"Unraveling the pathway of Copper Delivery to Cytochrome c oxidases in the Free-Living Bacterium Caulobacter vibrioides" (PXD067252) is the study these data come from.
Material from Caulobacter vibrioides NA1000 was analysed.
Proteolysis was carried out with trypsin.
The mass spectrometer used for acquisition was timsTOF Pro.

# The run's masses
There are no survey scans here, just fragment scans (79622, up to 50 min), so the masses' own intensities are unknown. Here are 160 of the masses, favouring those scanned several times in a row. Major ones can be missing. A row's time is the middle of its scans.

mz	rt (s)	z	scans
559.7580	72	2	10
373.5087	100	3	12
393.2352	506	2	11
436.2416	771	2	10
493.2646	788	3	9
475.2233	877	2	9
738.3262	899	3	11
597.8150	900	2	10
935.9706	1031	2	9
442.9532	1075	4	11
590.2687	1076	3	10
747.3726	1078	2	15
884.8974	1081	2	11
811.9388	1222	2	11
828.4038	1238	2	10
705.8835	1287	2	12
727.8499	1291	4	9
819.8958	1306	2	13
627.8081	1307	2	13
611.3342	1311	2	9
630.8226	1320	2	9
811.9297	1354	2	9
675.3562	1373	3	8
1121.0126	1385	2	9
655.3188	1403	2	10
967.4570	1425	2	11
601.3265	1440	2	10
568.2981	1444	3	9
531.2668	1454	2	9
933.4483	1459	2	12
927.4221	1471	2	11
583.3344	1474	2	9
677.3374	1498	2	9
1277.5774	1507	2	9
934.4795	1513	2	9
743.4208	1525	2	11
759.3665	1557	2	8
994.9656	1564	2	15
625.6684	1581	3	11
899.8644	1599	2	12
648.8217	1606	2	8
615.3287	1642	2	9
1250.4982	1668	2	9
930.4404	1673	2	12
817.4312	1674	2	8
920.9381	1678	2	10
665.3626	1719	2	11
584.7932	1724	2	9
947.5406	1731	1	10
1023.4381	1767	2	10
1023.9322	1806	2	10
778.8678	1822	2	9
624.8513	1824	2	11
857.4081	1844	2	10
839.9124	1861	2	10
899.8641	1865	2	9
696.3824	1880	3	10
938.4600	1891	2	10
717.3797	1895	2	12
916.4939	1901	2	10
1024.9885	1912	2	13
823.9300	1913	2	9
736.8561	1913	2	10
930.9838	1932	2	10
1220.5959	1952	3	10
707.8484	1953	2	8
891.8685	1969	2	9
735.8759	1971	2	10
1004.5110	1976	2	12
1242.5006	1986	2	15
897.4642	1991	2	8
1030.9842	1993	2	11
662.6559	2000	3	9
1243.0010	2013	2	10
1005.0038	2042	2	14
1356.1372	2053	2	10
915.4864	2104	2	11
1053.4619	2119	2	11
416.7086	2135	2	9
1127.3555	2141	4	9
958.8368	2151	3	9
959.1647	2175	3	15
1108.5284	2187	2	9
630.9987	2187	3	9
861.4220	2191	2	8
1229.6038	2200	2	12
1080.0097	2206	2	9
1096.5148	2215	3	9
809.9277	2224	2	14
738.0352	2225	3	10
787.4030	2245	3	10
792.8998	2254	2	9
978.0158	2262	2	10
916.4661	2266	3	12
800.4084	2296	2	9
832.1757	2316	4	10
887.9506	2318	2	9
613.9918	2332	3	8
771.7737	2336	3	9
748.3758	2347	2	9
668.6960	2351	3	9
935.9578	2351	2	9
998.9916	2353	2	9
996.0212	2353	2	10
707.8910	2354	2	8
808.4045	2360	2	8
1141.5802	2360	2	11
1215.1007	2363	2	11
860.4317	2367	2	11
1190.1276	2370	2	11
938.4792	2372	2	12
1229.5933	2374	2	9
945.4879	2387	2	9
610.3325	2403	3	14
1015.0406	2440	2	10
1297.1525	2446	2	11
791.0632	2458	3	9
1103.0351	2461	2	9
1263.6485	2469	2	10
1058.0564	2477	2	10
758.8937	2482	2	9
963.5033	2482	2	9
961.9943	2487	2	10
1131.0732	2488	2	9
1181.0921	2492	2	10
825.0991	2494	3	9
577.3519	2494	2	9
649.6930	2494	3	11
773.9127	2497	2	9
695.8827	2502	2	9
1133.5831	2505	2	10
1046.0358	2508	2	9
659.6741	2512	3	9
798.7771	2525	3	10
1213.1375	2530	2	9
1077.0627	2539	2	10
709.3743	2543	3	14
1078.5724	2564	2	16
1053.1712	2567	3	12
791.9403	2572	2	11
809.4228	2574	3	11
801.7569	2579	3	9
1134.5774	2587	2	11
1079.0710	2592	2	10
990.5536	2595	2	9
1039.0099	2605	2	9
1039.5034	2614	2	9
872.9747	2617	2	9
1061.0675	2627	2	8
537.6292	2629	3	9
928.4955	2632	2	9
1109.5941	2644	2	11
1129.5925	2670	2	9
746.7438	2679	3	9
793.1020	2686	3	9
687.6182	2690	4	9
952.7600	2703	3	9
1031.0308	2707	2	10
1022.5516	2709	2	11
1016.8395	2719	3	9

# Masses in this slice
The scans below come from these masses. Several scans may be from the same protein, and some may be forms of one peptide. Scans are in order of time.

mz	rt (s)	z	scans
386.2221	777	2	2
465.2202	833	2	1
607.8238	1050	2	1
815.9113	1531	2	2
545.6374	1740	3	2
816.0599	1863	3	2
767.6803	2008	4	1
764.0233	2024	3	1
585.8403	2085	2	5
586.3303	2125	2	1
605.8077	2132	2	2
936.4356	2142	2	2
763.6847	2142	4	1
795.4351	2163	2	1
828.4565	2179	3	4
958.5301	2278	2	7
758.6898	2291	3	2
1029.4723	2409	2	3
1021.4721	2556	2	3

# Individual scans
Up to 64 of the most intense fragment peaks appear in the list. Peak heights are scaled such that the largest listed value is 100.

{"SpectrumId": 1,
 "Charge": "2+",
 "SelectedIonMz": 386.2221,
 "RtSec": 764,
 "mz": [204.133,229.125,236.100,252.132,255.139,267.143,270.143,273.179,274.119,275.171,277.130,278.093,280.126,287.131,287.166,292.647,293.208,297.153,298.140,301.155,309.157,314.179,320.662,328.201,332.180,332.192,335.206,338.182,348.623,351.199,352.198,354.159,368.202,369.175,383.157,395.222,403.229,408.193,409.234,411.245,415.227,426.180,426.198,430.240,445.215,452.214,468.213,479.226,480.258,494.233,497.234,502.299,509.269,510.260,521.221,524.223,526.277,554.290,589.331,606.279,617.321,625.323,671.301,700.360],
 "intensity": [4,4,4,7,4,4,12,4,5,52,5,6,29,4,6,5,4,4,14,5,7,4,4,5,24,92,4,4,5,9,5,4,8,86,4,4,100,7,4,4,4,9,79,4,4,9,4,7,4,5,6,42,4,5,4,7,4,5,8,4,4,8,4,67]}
Sequence: VT[Dehydrated]SVAGAGK
Estimated confidence: 0.80
Other possibilities: VTS[Dehydrated]VAGAGK (confidence 0.10)
Source protein: Large ribosomal subunit protein bL21 (rplU, Q9ABB2)
Assignments (best match): 204.133 is y2; 252.132 is b3-H2O; 270.143 is b3; 275.171 is y3; 314.179 is y4-H2O; 332.192 is y4; 351.199 is b4-H2O; 403.229 is y5; 502.299 is y6; 589.331 is y7; 625.323 is b8

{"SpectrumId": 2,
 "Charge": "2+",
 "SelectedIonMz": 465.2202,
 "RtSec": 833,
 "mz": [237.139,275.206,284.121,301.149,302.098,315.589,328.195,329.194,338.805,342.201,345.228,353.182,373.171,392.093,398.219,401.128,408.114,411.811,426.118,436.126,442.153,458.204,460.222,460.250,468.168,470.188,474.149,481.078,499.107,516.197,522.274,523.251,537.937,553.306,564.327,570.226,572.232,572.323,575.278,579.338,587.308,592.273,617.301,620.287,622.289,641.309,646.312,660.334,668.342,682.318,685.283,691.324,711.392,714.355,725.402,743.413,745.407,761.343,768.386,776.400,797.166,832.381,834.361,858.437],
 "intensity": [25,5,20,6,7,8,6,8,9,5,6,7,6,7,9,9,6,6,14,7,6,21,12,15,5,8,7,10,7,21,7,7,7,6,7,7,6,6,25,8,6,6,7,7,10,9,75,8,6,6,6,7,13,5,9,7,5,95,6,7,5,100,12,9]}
Sequence: PADADDVAR
Estimated confidence: 0.90
Other possibilities: none in contention
Assignments: 284.121 is b3; 302.098 is internal DAD; 328.195 is y3-NH3; 345.228 is y3; 460.250 is y4; 470.188 is b5; 575.278 is y5; 646.312 is y6; 761.343 is y7; 832.381 is y8

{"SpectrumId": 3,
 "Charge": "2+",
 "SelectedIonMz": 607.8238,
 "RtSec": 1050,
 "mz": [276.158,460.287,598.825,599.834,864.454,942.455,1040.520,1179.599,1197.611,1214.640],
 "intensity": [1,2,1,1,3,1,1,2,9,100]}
Sequence: GHRQFESVVR
Estimated confidence: 0.90
Other possibilities: none in contention
Source protein: Large ribosomal subunit protein bL21 (rplU, Q9ABB2)
Assignments: 460.287 is y4; 598.825 is prec-H2O^2+; 864.454 is y7; 1040.520 is b9; 1214.640 is prec

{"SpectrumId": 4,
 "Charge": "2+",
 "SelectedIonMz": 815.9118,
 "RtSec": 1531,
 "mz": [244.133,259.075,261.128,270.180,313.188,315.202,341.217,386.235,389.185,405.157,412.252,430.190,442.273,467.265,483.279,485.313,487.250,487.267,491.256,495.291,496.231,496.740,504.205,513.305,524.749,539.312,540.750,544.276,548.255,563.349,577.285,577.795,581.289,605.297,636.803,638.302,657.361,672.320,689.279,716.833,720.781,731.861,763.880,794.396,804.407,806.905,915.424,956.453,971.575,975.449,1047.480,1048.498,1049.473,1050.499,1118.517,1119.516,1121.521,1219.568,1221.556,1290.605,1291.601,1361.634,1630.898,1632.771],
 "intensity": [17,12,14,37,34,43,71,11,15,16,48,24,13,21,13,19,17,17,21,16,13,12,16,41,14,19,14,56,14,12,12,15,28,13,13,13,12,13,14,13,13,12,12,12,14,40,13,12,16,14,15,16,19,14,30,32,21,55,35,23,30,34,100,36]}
Sequence: AVVAATADQM[Oxidation]IGGDPAK
Estimated confidence: 0.99
Other possibilities: none in contention
Source protein: Pilus assembly protein CpaB (cpaB, A0A0H3CC71)
Assignments: 261.128 is internal M[Oxidation]I; 270.180 is b3; 315.202 is y3; 341.217 is b4; 389.185 is internal QM[Oxidation]I; 412.252 is b5; 485.313 is a6; 487.250 is y5; 495.291 is b6-H2O; 513.305 is b6; 544.276 is y6; 636.803 is y13-H2O^2+; 657.361 is y7; 672.320 is y14-H2O^2+; 804.407 is y8; 806.905 is prec-H2O^2+; 915.424 is y9-NH3; 956.453 is b10-H2O; 1047.480 is y10; 1118.517 is y11; 1119.516 is y11 M+1; 1219.568 is y12; 1290.605 is y13; 1291.601 is y13 M+1; 1361.634 is y14

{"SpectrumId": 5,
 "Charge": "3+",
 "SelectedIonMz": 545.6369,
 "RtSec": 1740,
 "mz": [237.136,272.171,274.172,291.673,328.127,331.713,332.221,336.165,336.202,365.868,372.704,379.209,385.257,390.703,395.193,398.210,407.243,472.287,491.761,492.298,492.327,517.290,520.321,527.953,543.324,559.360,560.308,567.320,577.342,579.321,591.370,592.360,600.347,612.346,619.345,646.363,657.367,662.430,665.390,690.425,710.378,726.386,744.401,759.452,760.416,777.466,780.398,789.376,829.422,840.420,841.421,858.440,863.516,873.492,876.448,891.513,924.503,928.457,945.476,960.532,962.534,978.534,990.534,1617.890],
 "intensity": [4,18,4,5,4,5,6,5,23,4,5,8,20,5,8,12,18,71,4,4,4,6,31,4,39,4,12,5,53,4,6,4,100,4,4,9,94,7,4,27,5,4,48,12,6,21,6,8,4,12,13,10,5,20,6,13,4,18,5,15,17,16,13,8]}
Sequence: VVHAIGLSNSGGASIPR
Estimated confidence: 0.99
Other possibilities: none in contention
Source protein: Membrane spanning protein (CCNA_00312, A0A0H3C508)
Assignments: 237.136 is internal VH; 272.171 is y2; 291.673 is y6-H2O^2+; 336.202 is b3; 372.704 is y8^2+; 379.209 is internal HAIG; 385.257 is y3; 407.243 is b4; 472.287 is y4; 492.327 is a5; 520.321 is b5; 543.324 is y5; 577.342 is b6; 600.347 is y6; 657.367 is y7; 662.430 is a7; 690.425 is b7; 710.378 is y15-NH3^2+; 726.386 is y8-H2O; 744.401 is y8; 759.452 is b8-H2O; 777.466 is b8; 840.420 is y9-H2O; 841.421 is y9-NH3; 858.440 is y9; 873.492 is b9-H2O; 891.513 is b9; 928.457 is y10-NH3; 945.476 is y10; 960.532 is b10-H2O; 978.534 is b10

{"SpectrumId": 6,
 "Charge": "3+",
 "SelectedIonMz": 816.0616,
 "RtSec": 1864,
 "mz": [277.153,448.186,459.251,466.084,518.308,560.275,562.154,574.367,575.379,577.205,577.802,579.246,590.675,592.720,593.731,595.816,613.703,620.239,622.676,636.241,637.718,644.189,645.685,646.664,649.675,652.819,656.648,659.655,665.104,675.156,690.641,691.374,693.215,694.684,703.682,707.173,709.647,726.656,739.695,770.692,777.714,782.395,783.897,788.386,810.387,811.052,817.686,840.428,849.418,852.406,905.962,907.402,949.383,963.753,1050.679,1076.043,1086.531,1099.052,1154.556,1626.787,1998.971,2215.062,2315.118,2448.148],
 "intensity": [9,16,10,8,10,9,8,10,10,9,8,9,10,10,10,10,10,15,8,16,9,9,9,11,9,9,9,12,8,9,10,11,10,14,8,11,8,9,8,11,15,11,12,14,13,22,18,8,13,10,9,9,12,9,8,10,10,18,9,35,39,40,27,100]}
Sequence: MTNTGMLAGEHDPQEM[Oxidation]IASLKR
Estimated confidence: 0.90
Other possibilities: none in contention
Source protein: Zn-dependent protease TldD (CCNA_03522, A0A0H3CDI5)
Assignments: 448.186 is b4; 574.367 is y5; 810.387 is prec-NH3^3+; 849.418 is y15^2+; 905.962 is y16^2+; 1626.787 is y14; 1998.971 is y18; 2315.118 is y21

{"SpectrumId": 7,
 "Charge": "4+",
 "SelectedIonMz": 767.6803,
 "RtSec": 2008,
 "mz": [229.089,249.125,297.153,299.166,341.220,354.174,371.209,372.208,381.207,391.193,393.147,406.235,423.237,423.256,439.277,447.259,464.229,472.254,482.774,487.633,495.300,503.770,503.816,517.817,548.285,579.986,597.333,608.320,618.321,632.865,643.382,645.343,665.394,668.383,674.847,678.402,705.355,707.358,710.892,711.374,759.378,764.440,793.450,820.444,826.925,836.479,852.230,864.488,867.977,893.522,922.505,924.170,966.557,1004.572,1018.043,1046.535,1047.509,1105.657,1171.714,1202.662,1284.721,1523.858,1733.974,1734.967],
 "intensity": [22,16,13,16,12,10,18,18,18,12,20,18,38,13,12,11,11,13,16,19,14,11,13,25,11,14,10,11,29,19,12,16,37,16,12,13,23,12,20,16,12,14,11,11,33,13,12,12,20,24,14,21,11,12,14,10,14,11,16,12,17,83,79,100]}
Sequence: ALGGAPAKPTGLVEAPGGPAAPGKPM[Oxidation]TQVLVAK
Estimated confidence: 0.60
Other possibilities: none in contention
Source protein: Pilus assembly protein CpaB (cpaB, A0A0H3CC71), if the peptide is right
Assignments: 297.153 is internal GAPA; 299.166 is b4; 678.402 is y13^2+; 864.488 is b10; 867.977 is y18^2+; 1284.721 is y12; 1523.858 is y15; 1734.967 is y18

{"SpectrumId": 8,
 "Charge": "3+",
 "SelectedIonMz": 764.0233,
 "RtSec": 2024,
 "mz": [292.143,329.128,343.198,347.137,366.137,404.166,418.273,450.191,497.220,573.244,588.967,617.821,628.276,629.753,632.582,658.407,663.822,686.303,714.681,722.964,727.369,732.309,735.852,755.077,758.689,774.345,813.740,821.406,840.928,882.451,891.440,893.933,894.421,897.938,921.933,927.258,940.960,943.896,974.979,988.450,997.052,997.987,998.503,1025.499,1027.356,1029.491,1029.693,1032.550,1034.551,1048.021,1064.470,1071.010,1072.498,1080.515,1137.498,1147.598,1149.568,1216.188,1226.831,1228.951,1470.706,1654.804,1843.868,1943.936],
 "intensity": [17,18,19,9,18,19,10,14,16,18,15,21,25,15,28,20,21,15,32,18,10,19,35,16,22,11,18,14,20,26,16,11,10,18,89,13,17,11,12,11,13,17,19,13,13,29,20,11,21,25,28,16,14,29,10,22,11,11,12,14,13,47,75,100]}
Sequence: MTNTGMLAGEHDPQEM[Oxidation]IASLK
Estimated confidence: 0.90
Other possibilities: none in contention
Source protein: Zn-dependent protease TldD (CCNA_03522, A0A0H3CDI5)
Assignments: 329.128 is b3-H2O; 347.137 is b3; 418.273 is y4; 629.753 is b12^2+; 732.309 is b7-NH3; 735.852 is y13^2+; 921.933 is y17^2+; 1029.491 is y19^2+; 1032.550 is y9; 1071.010 is y20-H2O^2+; 1072.498 is b20^2+; 1470.706 is y13; 1654.804 is y15; 1943.936 is y18

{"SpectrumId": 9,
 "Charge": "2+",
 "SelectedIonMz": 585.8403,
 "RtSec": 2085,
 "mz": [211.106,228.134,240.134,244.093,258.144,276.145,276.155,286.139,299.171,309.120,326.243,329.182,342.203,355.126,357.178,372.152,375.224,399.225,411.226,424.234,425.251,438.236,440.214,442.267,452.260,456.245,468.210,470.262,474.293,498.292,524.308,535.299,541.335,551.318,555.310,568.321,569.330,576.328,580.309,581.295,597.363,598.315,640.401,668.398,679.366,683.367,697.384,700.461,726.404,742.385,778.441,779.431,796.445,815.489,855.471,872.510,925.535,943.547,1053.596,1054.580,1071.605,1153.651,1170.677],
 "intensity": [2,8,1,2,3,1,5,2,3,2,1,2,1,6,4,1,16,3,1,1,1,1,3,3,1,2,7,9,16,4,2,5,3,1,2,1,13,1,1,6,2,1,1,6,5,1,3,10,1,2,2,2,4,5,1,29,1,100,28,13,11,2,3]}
Sequence: VQAGDLLVVEK
Estimated confidence: 0.99
Other possibilities: none in contention
Source protein: Large ribosomal subunit protein bL21 (rplU, Q9ABB2)
Assignments: 211.106 is b2-NH3; 228.134 is b2; 244.093 is internal AGD; 258.144 is y2-H2O; 276.155 is y2; 286.139 is internal GDL; 299.171 is b3; 326.243 is internal LLV; 342.203 is internal DLL; 357.178 is internal AGDL; 372.152 is internal QAGD; 375.224 is y3; 399.225 is internal GDLL; 474.293 is y4; 697.384 is b7; 700.461 is y6; 778.441 is b8-H2O; 779.431 is b8-NH3; 815.489 is y7; 872.510 is y8; 925.535 is y9-H2O; 943.547 is y9; 1053.596 is y10-H2O; 1054.580 is y10-NH3; 1071.605 is y10; 1170.677 is prec

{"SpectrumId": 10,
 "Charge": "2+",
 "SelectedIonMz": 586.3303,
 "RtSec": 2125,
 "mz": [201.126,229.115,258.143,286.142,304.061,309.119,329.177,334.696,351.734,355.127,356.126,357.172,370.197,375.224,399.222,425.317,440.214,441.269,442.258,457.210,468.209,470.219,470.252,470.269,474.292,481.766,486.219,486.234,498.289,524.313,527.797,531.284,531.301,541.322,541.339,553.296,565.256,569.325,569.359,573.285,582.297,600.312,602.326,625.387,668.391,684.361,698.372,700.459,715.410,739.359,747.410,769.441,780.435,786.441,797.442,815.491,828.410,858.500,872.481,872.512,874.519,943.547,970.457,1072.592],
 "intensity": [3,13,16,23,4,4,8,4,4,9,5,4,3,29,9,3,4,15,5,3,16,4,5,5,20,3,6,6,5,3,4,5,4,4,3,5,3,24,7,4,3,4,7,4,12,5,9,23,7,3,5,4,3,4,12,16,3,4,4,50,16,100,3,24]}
Relative to scan 9, this peptide measures about 0.98 Da heavier. Recurring here: that scan's y3, y4, y6, y7, y8 and y9. Shifted by that mass: that scan's b2 to 229.115, b7 to 698.372, y10 to 1072.592.
Sequence: VQ[Deamidated]AGDLLVVEK
Estimated confidence: 0.99
Other possibilities: none in contention
Source protein: Large ribosomal subunit protein bL21 (rplU, Q9ABB2)
Assignments: 201.126 is a2; 229.115 is b2; 258.143 is y2-H2O; 286.142 is internal GDL; 357.172 is b4; 375.224 is y3; 399.222 is internal GDLL; 441.269 is internal DLLV; 474.292 is y4; 527.797 is y10-H2O^2+; 569.359 is y5-H2O; 698.372 is b7; 700.459 is y6; 769.441 is a8; 797.442 is b8; 815.491 is y7; 872.512 is y8; 943.547 is y9; 1072.592 is y10

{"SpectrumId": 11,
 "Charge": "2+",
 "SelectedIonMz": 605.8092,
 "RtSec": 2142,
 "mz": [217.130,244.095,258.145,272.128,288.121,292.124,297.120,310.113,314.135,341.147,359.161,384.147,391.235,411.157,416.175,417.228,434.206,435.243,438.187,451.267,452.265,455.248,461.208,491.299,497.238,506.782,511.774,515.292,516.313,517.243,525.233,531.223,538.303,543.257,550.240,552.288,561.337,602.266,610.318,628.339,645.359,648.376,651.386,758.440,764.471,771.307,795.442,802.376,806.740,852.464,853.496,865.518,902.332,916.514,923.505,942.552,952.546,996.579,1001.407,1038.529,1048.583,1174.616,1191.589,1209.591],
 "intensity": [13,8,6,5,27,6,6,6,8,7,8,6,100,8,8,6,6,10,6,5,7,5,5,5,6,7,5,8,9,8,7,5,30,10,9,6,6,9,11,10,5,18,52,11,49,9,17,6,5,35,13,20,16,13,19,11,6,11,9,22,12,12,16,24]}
Sequence: TADAGFSAVPFK
Estimated confidence: 0.99
Other possibilities: none in contention
Source protein: YjgP/YjgQ family membrane permease (CCNA_01761, A0A0H3C7C4)
Assignments: 244.095 is internal DAG; 258.145 is internal SAV; 288.121 is b3; 341.147 is b4-H2O; 359.161 is b4; 391.235 is y3; 416.175 is b5; 561.337 is y5; 648.376 is y6; 795.442 is y7; 802.376 is b9-H2O; 852.464 is y8; 923.505 is y9; 1038.529 is y10
Probably co-isolated: GSNSTLISYIR (2+), giving 451.267 is y3; 538.303 is y4; 651.386 is y5; 764.471 is y6; 865.518 is y7; 952.546 is y8

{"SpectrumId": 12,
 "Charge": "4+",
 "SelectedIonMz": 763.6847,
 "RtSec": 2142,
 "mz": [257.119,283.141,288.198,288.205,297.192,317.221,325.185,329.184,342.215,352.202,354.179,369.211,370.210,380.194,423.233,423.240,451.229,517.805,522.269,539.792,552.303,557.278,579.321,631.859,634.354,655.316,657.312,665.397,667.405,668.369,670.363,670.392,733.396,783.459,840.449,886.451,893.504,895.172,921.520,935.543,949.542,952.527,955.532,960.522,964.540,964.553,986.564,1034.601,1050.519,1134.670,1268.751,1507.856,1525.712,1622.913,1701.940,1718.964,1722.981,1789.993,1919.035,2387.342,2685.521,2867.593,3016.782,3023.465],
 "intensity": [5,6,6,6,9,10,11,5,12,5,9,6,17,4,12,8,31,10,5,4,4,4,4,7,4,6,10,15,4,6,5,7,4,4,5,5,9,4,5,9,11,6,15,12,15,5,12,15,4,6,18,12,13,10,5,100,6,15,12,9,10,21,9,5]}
Sequence: ALGGAPAKPTGLVEAPGGPAAPGKPMTQVLVAK
Estimated confidence: 0.90
Other possibilities: none in contention
Source protein: Pilus assembly protein CpaB (cpaB, A0A0H3CC71)
Assignments: 283.141 is internal GGAP; 297.192 is internal PAK; 317.221 is y3; 325.185 is b8-NH3^2+; 329.184 is internal TQV; 342.215 is a5; 352.202 is b5-H2O; 369.211 is internal PTGL; 370.210 is b5; 380.194 is internal PGGPA; 451.229 is internal PGGPAA; 517.805 is b12^2+; 557.278 is internal PMTQV; 631.859 is b14^2+; 670.363 is internal PMTQVL; 670.392 is y13^2+; 921.520 is b11; 960.522 is b23-H2O^2+; 986.564 is y9; 1034.601 is b12; 1268.751 is y12; 1507.856 is y15; 1701.940 is y18-NH3; 1718.964 is y18; 1789.993 is y19; 1919.035 is y20; 2867.593 is y31

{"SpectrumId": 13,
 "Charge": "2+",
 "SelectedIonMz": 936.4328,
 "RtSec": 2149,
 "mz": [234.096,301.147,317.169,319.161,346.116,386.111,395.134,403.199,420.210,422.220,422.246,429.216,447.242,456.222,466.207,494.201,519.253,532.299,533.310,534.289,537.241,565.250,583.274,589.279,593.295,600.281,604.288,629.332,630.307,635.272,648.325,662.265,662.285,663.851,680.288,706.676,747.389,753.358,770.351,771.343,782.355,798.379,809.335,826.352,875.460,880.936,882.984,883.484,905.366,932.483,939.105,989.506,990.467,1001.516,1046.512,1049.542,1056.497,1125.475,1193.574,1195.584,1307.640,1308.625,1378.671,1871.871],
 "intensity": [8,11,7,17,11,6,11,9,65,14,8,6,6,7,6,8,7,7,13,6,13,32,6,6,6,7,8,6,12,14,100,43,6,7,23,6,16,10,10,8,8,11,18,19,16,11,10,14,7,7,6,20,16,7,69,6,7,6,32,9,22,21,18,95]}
Sequence: GLYC[Carbamidomethyl]ANFGGGQVDITN[Deamidated]GK
Estimated confidence: 0.90
Other possibilities: none in contention
Source protein: Zn-dependent protease TldD (CCNA_03522, A0A0H3CDI5)
Assignments: 319.161 is y3; 346.116 is internal C[Carbamidomethyl]AN; 420.210 is y4; 494.201 is b4; 565.250 is b5; 630.307 is y6-H2O; 648.325 is y6; 662.265 is b6-NH3; 747.389 is y7; 809.335 is b7-NH3; 826.352 is b7; 875.460 is y8; 932.483 is y9; 989.506 is y10; 1046.512 is y11; 1125.475 is b11; 1193.574 is y12; 1307.640 is y13; 1378.671 is y14; 1871.871 is prec

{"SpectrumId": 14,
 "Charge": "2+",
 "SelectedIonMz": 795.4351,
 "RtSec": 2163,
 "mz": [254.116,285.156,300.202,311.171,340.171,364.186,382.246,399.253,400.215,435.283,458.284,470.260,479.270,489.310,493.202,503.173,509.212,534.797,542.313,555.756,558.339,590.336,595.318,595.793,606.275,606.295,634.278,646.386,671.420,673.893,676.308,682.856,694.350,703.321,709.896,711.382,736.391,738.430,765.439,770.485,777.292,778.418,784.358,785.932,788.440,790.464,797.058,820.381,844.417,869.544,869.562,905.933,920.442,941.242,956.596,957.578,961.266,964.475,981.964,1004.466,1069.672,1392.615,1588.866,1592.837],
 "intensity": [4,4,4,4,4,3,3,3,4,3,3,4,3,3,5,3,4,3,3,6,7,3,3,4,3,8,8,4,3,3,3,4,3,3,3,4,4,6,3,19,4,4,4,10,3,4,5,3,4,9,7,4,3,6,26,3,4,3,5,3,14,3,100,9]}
Sequence: GGEGGYLSVVLTPGKR
Estimated confidence: 0.90
Other possibilities: none in contention
Source protein: Pilus assembly protein CpaB (cpaB, A0A0H3CC71)
Assignments: 364.186 is internal YLS; 435.283 is y8^2+; 558.339 is y5; 634.278 is b7; 671.420 is y6; 673.893 is y13^2+; 770.485 is y7; 820.381 is b9; 869.562 is y8; 956.596 is y9; 1069.672 is y10

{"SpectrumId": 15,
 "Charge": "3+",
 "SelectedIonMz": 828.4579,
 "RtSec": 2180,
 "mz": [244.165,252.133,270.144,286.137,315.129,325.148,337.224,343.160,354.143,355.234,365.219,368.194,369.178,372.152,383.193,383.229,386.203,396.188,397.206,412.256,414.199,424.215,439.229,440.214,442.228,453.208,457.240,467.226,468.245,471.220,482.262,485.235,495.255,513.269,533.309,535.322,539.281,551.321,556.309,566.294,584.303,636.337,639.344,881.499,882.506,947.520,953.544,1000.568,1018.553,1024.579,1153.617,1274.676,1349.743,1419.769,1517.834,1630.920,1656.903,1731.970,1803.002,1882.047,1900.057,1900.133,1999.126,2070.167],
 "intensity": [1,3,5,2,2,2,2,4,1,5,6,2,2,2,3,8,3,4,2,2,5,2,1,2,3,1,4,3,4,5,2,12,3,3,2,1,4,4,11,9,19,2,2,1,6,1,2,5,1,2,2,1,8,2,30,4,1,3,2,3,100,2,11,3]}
Sequence: GLGDAAVPATIPAPVEAAPAKAEAAPK
Estimated confidence: 0.99
Other possibilities: none in contention
Source protein: Large ribosomal subunit protein bL21 (rplU, Q9ABB2)
Assignments: 244.165 is y2; 252.133 is internal PAT-H2O; 270.144 is internal PAT; 315.129 is internal GDAA; 325.148 is b4-H2O; 343.160 is b4; 365.219 is internal PAPV; 369.178 is internal EAAP; 383.229 is internal PATI; 386.203 is a5; 396.188 is b5-H2O; 397.206 is internal APVE; 414.199 is b5; 457.240 is a6; 467.226 is b6-H2O; 468.245 is internal PVEAA; 485.235 is b6; 551.321 is internal PATIPA; 556.309 is a7; 566.294 is b7-H2O; 584.303 is b7; 882.506 is y9; 953.544 is y10; 1024.579 is y11; 1153.617 is y12; 1349.743 is y14; 1517.834 is y16; 1630.920 is y17; 1731.970 is y18; 1803.002 is y19; 1882.047 is y20-H2O; 1900.057 is y20; 1999.126 is y21; 2070.167 is y22

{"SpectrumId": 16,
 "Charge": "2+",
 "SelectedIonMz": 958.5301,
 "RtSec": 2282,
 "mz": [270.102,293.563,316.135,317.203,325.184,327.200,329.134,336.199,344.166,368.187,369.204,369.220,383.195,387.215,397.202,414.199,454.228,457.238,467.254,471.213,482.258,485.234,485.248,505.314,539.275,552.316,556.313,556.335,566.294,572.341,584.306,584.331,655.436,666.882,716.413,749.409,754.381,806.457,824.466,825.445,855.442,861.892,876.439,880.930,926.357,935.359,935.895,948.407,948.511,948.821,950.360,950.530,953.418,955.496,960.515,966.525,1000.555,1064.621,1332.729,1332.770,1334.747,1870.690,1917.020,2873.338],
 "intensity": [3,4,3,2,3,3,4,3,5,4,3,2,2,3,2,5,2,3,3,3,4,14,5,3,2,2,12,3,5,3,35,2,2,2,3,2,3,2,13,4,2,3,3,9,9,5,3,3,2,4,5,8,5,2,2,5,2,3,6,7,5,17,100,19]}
Against scan 15, this peptide measures about 567.31 Da lighter. Recurring here: that scan's b5, b6 and b7. Shifted by that mass: that scan's y16 to 950.530 (y10 here), y20 to 1332.770 (y14 here).
Sequence: GLGDAAVPATIPAPVEAAPAK
Estimated confidence: 0.60
Other possibilities: none in contention
Source protein: Large ribosomal subunit protein bL21 (rplU, Q9ABB2), if the peptide is right
Assignments: 369.220 is y4-NH3; 414.199 is b5; 457.238 is a6; 467.254 is y10-NH3^2+; 485.234 is b6; 556.313 is a7; 566.294 is b7-H2O; 584.306 is b7; 666.882 is y14^2+; 716.413 is y15^2+; 948.511 is b11-H2O; 950.530 is y10; 966.525 is b11; 1332.770 is y14

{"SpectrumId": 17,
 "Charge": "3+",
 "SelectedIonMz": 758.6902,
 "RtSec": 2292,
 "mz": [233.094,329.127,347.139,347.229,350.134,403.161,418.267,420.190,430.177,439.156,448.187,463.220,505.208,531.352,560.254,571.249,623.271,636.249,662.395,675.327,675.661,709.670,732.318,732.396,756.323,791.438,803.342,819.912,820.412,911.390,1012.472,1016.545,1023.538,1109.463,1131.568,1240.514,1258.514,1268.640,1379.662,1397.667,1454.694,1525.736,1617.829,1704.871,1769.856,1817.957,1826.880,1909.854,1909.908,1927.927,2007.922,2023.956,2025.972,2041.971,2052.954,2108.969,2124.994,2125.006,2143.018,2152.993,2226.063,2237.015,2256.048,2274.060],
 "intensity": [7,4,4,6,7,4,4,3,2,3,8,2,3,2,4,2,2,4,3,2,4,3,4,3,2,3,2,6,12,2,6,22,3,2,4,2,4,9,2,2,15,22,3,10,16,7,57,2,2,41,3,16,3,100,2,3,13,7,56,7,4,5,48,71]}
Against scan 8, the neutral mass is about 16.00 Da lighter. Recurring here: scan 8's b3 and y4. Shifted by that mass: scan 8's y9 to 1016.545, y13 to 1454.694, y18 to 1927.927.
Sequence: MTNTGMLAGEHDPQEMIASLK
Estimated confidence: 0.99
Other possibilities: none in contention
Source protein: Zn-dependent protease TldD (CCNA_03522, A0A0H3CDI5)
Assignments: 233.094 is b2; 329.127 is b3-H2O; 347.139 is b3; 347.229 is y3; 418.267 is y4; 420.190 is a4; 430.177 is b4-H2O; 439.156 is internal GEHD; 448.187 is b4; 505.208 is b5; 531.352 is y5; 636.249 is b6; 662.395 is y6; 791.438 is y7; 803.342 is b8-NH3; 819.912 is y15^2+; 1016.545 is y9; 1131.568 is y10; 1240.514 is b12-H2O; 1258.514 is b12; 1268.640 is y11; 1379.662 is y12-H2O; 1397.667 is y12; 1454.694 is y13; 1525.736 is y14; 1769.856 is y16; 1826.880 is y17; 1909.908 is y18-H2O; 1927.927 is y18; 2023.956 is y19-H2O; 2041.971 is y19; 2125.006 is y20-H2O; 2143.018 is y20; 2274.060 is prec

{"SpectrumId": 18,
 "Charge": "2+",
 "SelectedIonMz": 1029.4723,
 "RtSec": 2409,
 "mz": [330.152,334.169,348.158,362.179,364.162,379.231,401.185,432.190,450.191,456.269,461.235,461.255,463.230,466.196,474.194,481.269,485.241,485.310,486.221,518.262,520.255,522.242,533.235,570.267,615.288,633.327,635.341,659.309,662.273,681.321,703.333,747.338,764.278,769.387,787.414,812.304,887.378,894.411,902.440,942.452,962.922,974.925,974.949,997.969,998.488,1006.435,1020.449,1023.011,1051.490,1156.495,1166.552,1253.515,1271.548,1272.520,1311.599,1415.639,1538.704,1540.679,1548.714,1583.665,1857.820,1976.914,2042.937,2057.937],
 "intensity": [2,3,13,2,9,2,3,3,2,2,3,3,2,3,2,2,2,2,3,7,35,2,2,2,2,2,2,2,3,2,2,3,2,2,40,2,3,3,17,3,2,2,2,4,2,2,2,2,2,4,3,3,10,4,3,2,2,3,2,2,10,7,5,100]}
Sequence: VTM[Oxidation]IGNDFDFDPGIGVC[Carbamidomethyl]GK
Estimated confidence: 0.99
Other possibilities: none in contention
Source protein: Zn-dependent protease TldD (CCNA_03522, A0A0H3CDI5)
Assignments: 330.152 is b3-H2O; 348.158 is b3; 364.162 is y3; 432.190 is internal M[Oxidation]IGN; 461.235 is b4; 463.230 is y4; 518.262 is b5; 520.255 is y5; 615.288 is b6-NH3; 633.327 is y6; 747.338 is b7; 787.414 is y8; 894.411 is b8; 902.440 is y9; 1020.449 is prec-H2O^2+; 1156.495 is b10; 1253.515 is b11-H2O; 1271.548 is b11; 1311.599 is y12; 1538.704 is b14; 1540.679 is y14; 1857.820 is y17; 2057.937 is prec

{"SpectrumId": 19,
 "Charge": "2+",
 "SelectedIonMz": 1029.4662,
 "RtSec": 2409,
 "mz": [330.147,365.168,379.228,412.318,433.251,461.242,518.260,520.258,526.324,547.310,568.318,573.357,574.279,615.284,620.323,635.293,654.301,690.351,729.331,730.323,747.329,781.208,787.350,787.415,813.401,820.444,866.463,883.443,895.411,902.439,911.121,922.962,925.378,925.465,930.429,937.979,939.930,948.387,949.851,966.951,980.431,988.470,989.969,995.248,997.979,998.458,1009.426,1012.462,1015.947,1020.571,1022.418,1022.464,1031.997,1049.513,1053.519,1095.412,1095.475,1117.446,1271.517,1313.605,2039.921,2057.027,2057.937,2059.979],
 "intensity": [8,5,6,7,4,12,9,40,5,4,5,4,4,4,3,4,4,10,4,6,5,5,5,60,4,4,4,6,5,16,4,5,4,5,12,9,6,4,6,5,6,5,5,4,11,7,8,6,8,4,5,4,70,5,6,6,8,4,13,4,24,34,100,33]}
The same precursor as scan 18 and at about the same time. Recurring here: that scan's b4, b5, b7, y5, y8 and y9.
Sequence: VTM[Oxidation]IGNDFDFDPGIGVC[Carbamidomethyl]GK
Estimated confidence: 0.90
Other possibilities: none in contention
Source protein: Zn-dependent protease TldD (CCNA_03522, A0A0H3CDI5)
Assignments: 330.147 is b3-H2O; 461.242 is b4; 518.260 is b5; 520.258 is y5; 615.284 is b6-NH3; 690.351 is y7; 729.331 is b7-H2O; 747.329 is b7; 787.415 is y8; 902.439 is y9; 1009.426 is b9; 1049.513 is y10; 1271.517 is b11; 2057.937 is prec

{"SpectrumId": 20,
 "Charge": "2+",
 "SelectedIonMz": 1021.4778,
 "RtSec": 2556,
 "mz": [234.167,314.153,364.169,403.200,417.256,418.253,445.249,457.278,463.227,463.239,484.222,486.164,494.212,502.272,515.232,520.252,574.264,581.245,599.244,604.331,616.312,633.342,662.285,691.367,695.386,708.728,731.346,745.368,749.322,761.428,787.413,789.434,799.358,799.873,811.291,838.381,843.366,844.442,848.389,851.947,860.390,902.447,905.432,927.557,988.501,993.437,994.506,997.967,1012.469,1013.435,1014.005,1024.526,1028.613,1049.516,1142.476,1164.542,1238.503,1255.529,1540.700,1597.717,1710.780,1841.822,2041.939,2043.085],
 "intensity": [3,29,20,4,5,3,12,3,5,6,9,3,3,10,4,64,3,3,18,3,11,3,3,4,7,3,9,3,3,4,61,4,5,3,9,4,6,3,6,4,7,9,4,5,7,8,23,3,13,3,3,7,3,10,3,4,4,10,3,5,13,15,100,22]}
Compared with scan 19, the neutral mass is about 15.98 Da lighter. Recurring here: that scan's y5, y8, y9 and y10. Moved by the same mass: that scan's b5 to 502.272, b7 to 731.346, b9 to 993.437, b11 to 1255.529.
Sequence: VTMIGNDFDFDPGIGVC[Carbamidomethyl]GK
Estimated confidence: 0.99
Other possibilities: none in contention
Source protein: Zn-dependent protease TldD (CCNA_03522, A0A0H3CDI5)
Assignments: 314.153 is b3-H2O; 364.169 is y3; 417.256 is a4; 445.249 is b4; 463.239 is y4; 502.272 is b5; 520.252 is y5; 574.264 is y11-NH3^2+; 616.312 is b6; 633.342 is y6; 731.346 is b7; 787.413 is y8; 799.358 is y15^2+; 860.390 is b8-H2O; 902.447 is y9; 993.437 is b9; 1012.469 is prec-H2O^2+; 1049.516 is y10; 1164.542 is y11; 1238.503 is b11-NH3; 1255.529 is b11; 1540.700 is y14; 1597.717 is y15; 1710.780 is y16; 1841.822 is y17; 2041.939 is prec

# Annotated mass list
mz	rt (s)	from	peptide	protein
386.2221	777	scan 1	VT[Dehydrated]SVAGAGK (site uncertain)	rplU
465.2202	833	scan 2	PADADDVAR	-
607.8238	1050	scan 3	GHRQFESVVR	rplU
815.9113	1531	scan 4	AVVAATADQM[Oxidation]IGGDPAK	cpaB
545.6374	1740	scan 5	VVHAIGLSNSGGASIPR	Membrane spanning protein (A0A0H3C508)
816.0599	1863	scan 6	MTNTGMLAGEHDPQEM[Oxidation]IASLKR	Zn-dependent protease TldD (A0A0H3CDI5)
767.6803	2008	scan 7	ALGGAPAKPTGLVEAPGGPAAPGKPM[Oxidation]TQVLVAK (uncertain)	cpaB, if the peptide is right
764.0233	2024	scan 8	MTNTGMLAGEHDPQEM[Oxidation]IASLK	Zn-dependent protease TldD (A0A0H3CDI5)
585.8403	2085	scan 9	VQAGDLLVVEK	rplU
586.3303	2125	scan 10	VQ[Deamidated]AGDLLVVEK	rplU
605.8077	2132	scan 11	TADAGFSAVPFK	YjgP/YjgQ family membrane permease (A0A0H3C7C4)
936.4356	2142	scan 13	GLYC[Carbamidomethyl]ANFGGGQVDITN[Deamidated]GK	Zn-dependent protease TldD (A0A0H3CDI5)
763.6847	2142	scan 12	ALGGAPAKPTGLVEAPGGPAAPGKPMTQVLVAK	cpaB
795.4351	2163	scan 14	GGEGGYLSVVLTPGKR	cpaB
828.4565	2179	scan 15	GLGDAAVPATIPAPVEAAPAKAEAAPK	rplU
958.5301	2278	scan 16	GLGDAAVPATIPAPVEAAPAK (uncertain)	rplU, if the peptide is right
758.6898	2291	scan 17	MTNTGMLAGEHDPQEMIASLK	Zn-dependent protease TldD (A0A0H3CDI5)
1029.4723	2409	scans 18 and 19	VTM[Oxidation]IGNDFDFDPGIGVC[Carbamidomethyl]GK	Zn-dependent protease TldD (A0A0H3CDI5)
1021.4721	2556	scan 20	VTMIGNDFDFDPGIGVC[Carbamidomethyl]GK	Zn-dependent protease TldD (A0A0H3CDI5)

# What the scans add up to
- Scans 1, 3, 9, 10 and 15: 4 peptides of Large ribosomal subunit protein bL21 (rplU, Q9ABB2). These scans cover residues 14-24, 88-106 and 128-154 of its 171 residues. Scan 16 may belong here too.
- Scans 4, 12 and 14: 3 peptides of Pilus assembly protein CpaB (cpaB, A0A0H3CC71). These scans cover residues 26-58, 105-121 and 146-161 of its 297 residues. Scan 7 may belong here too.
- Scans 6, 8, 13, 17, 18, 19 and 20: 4 peptides of Zn-dependent protease TldD (CCNA_03522, A0A0H3CDI5). These scans cover residues 359-398 and 434-452 of its 478 residues.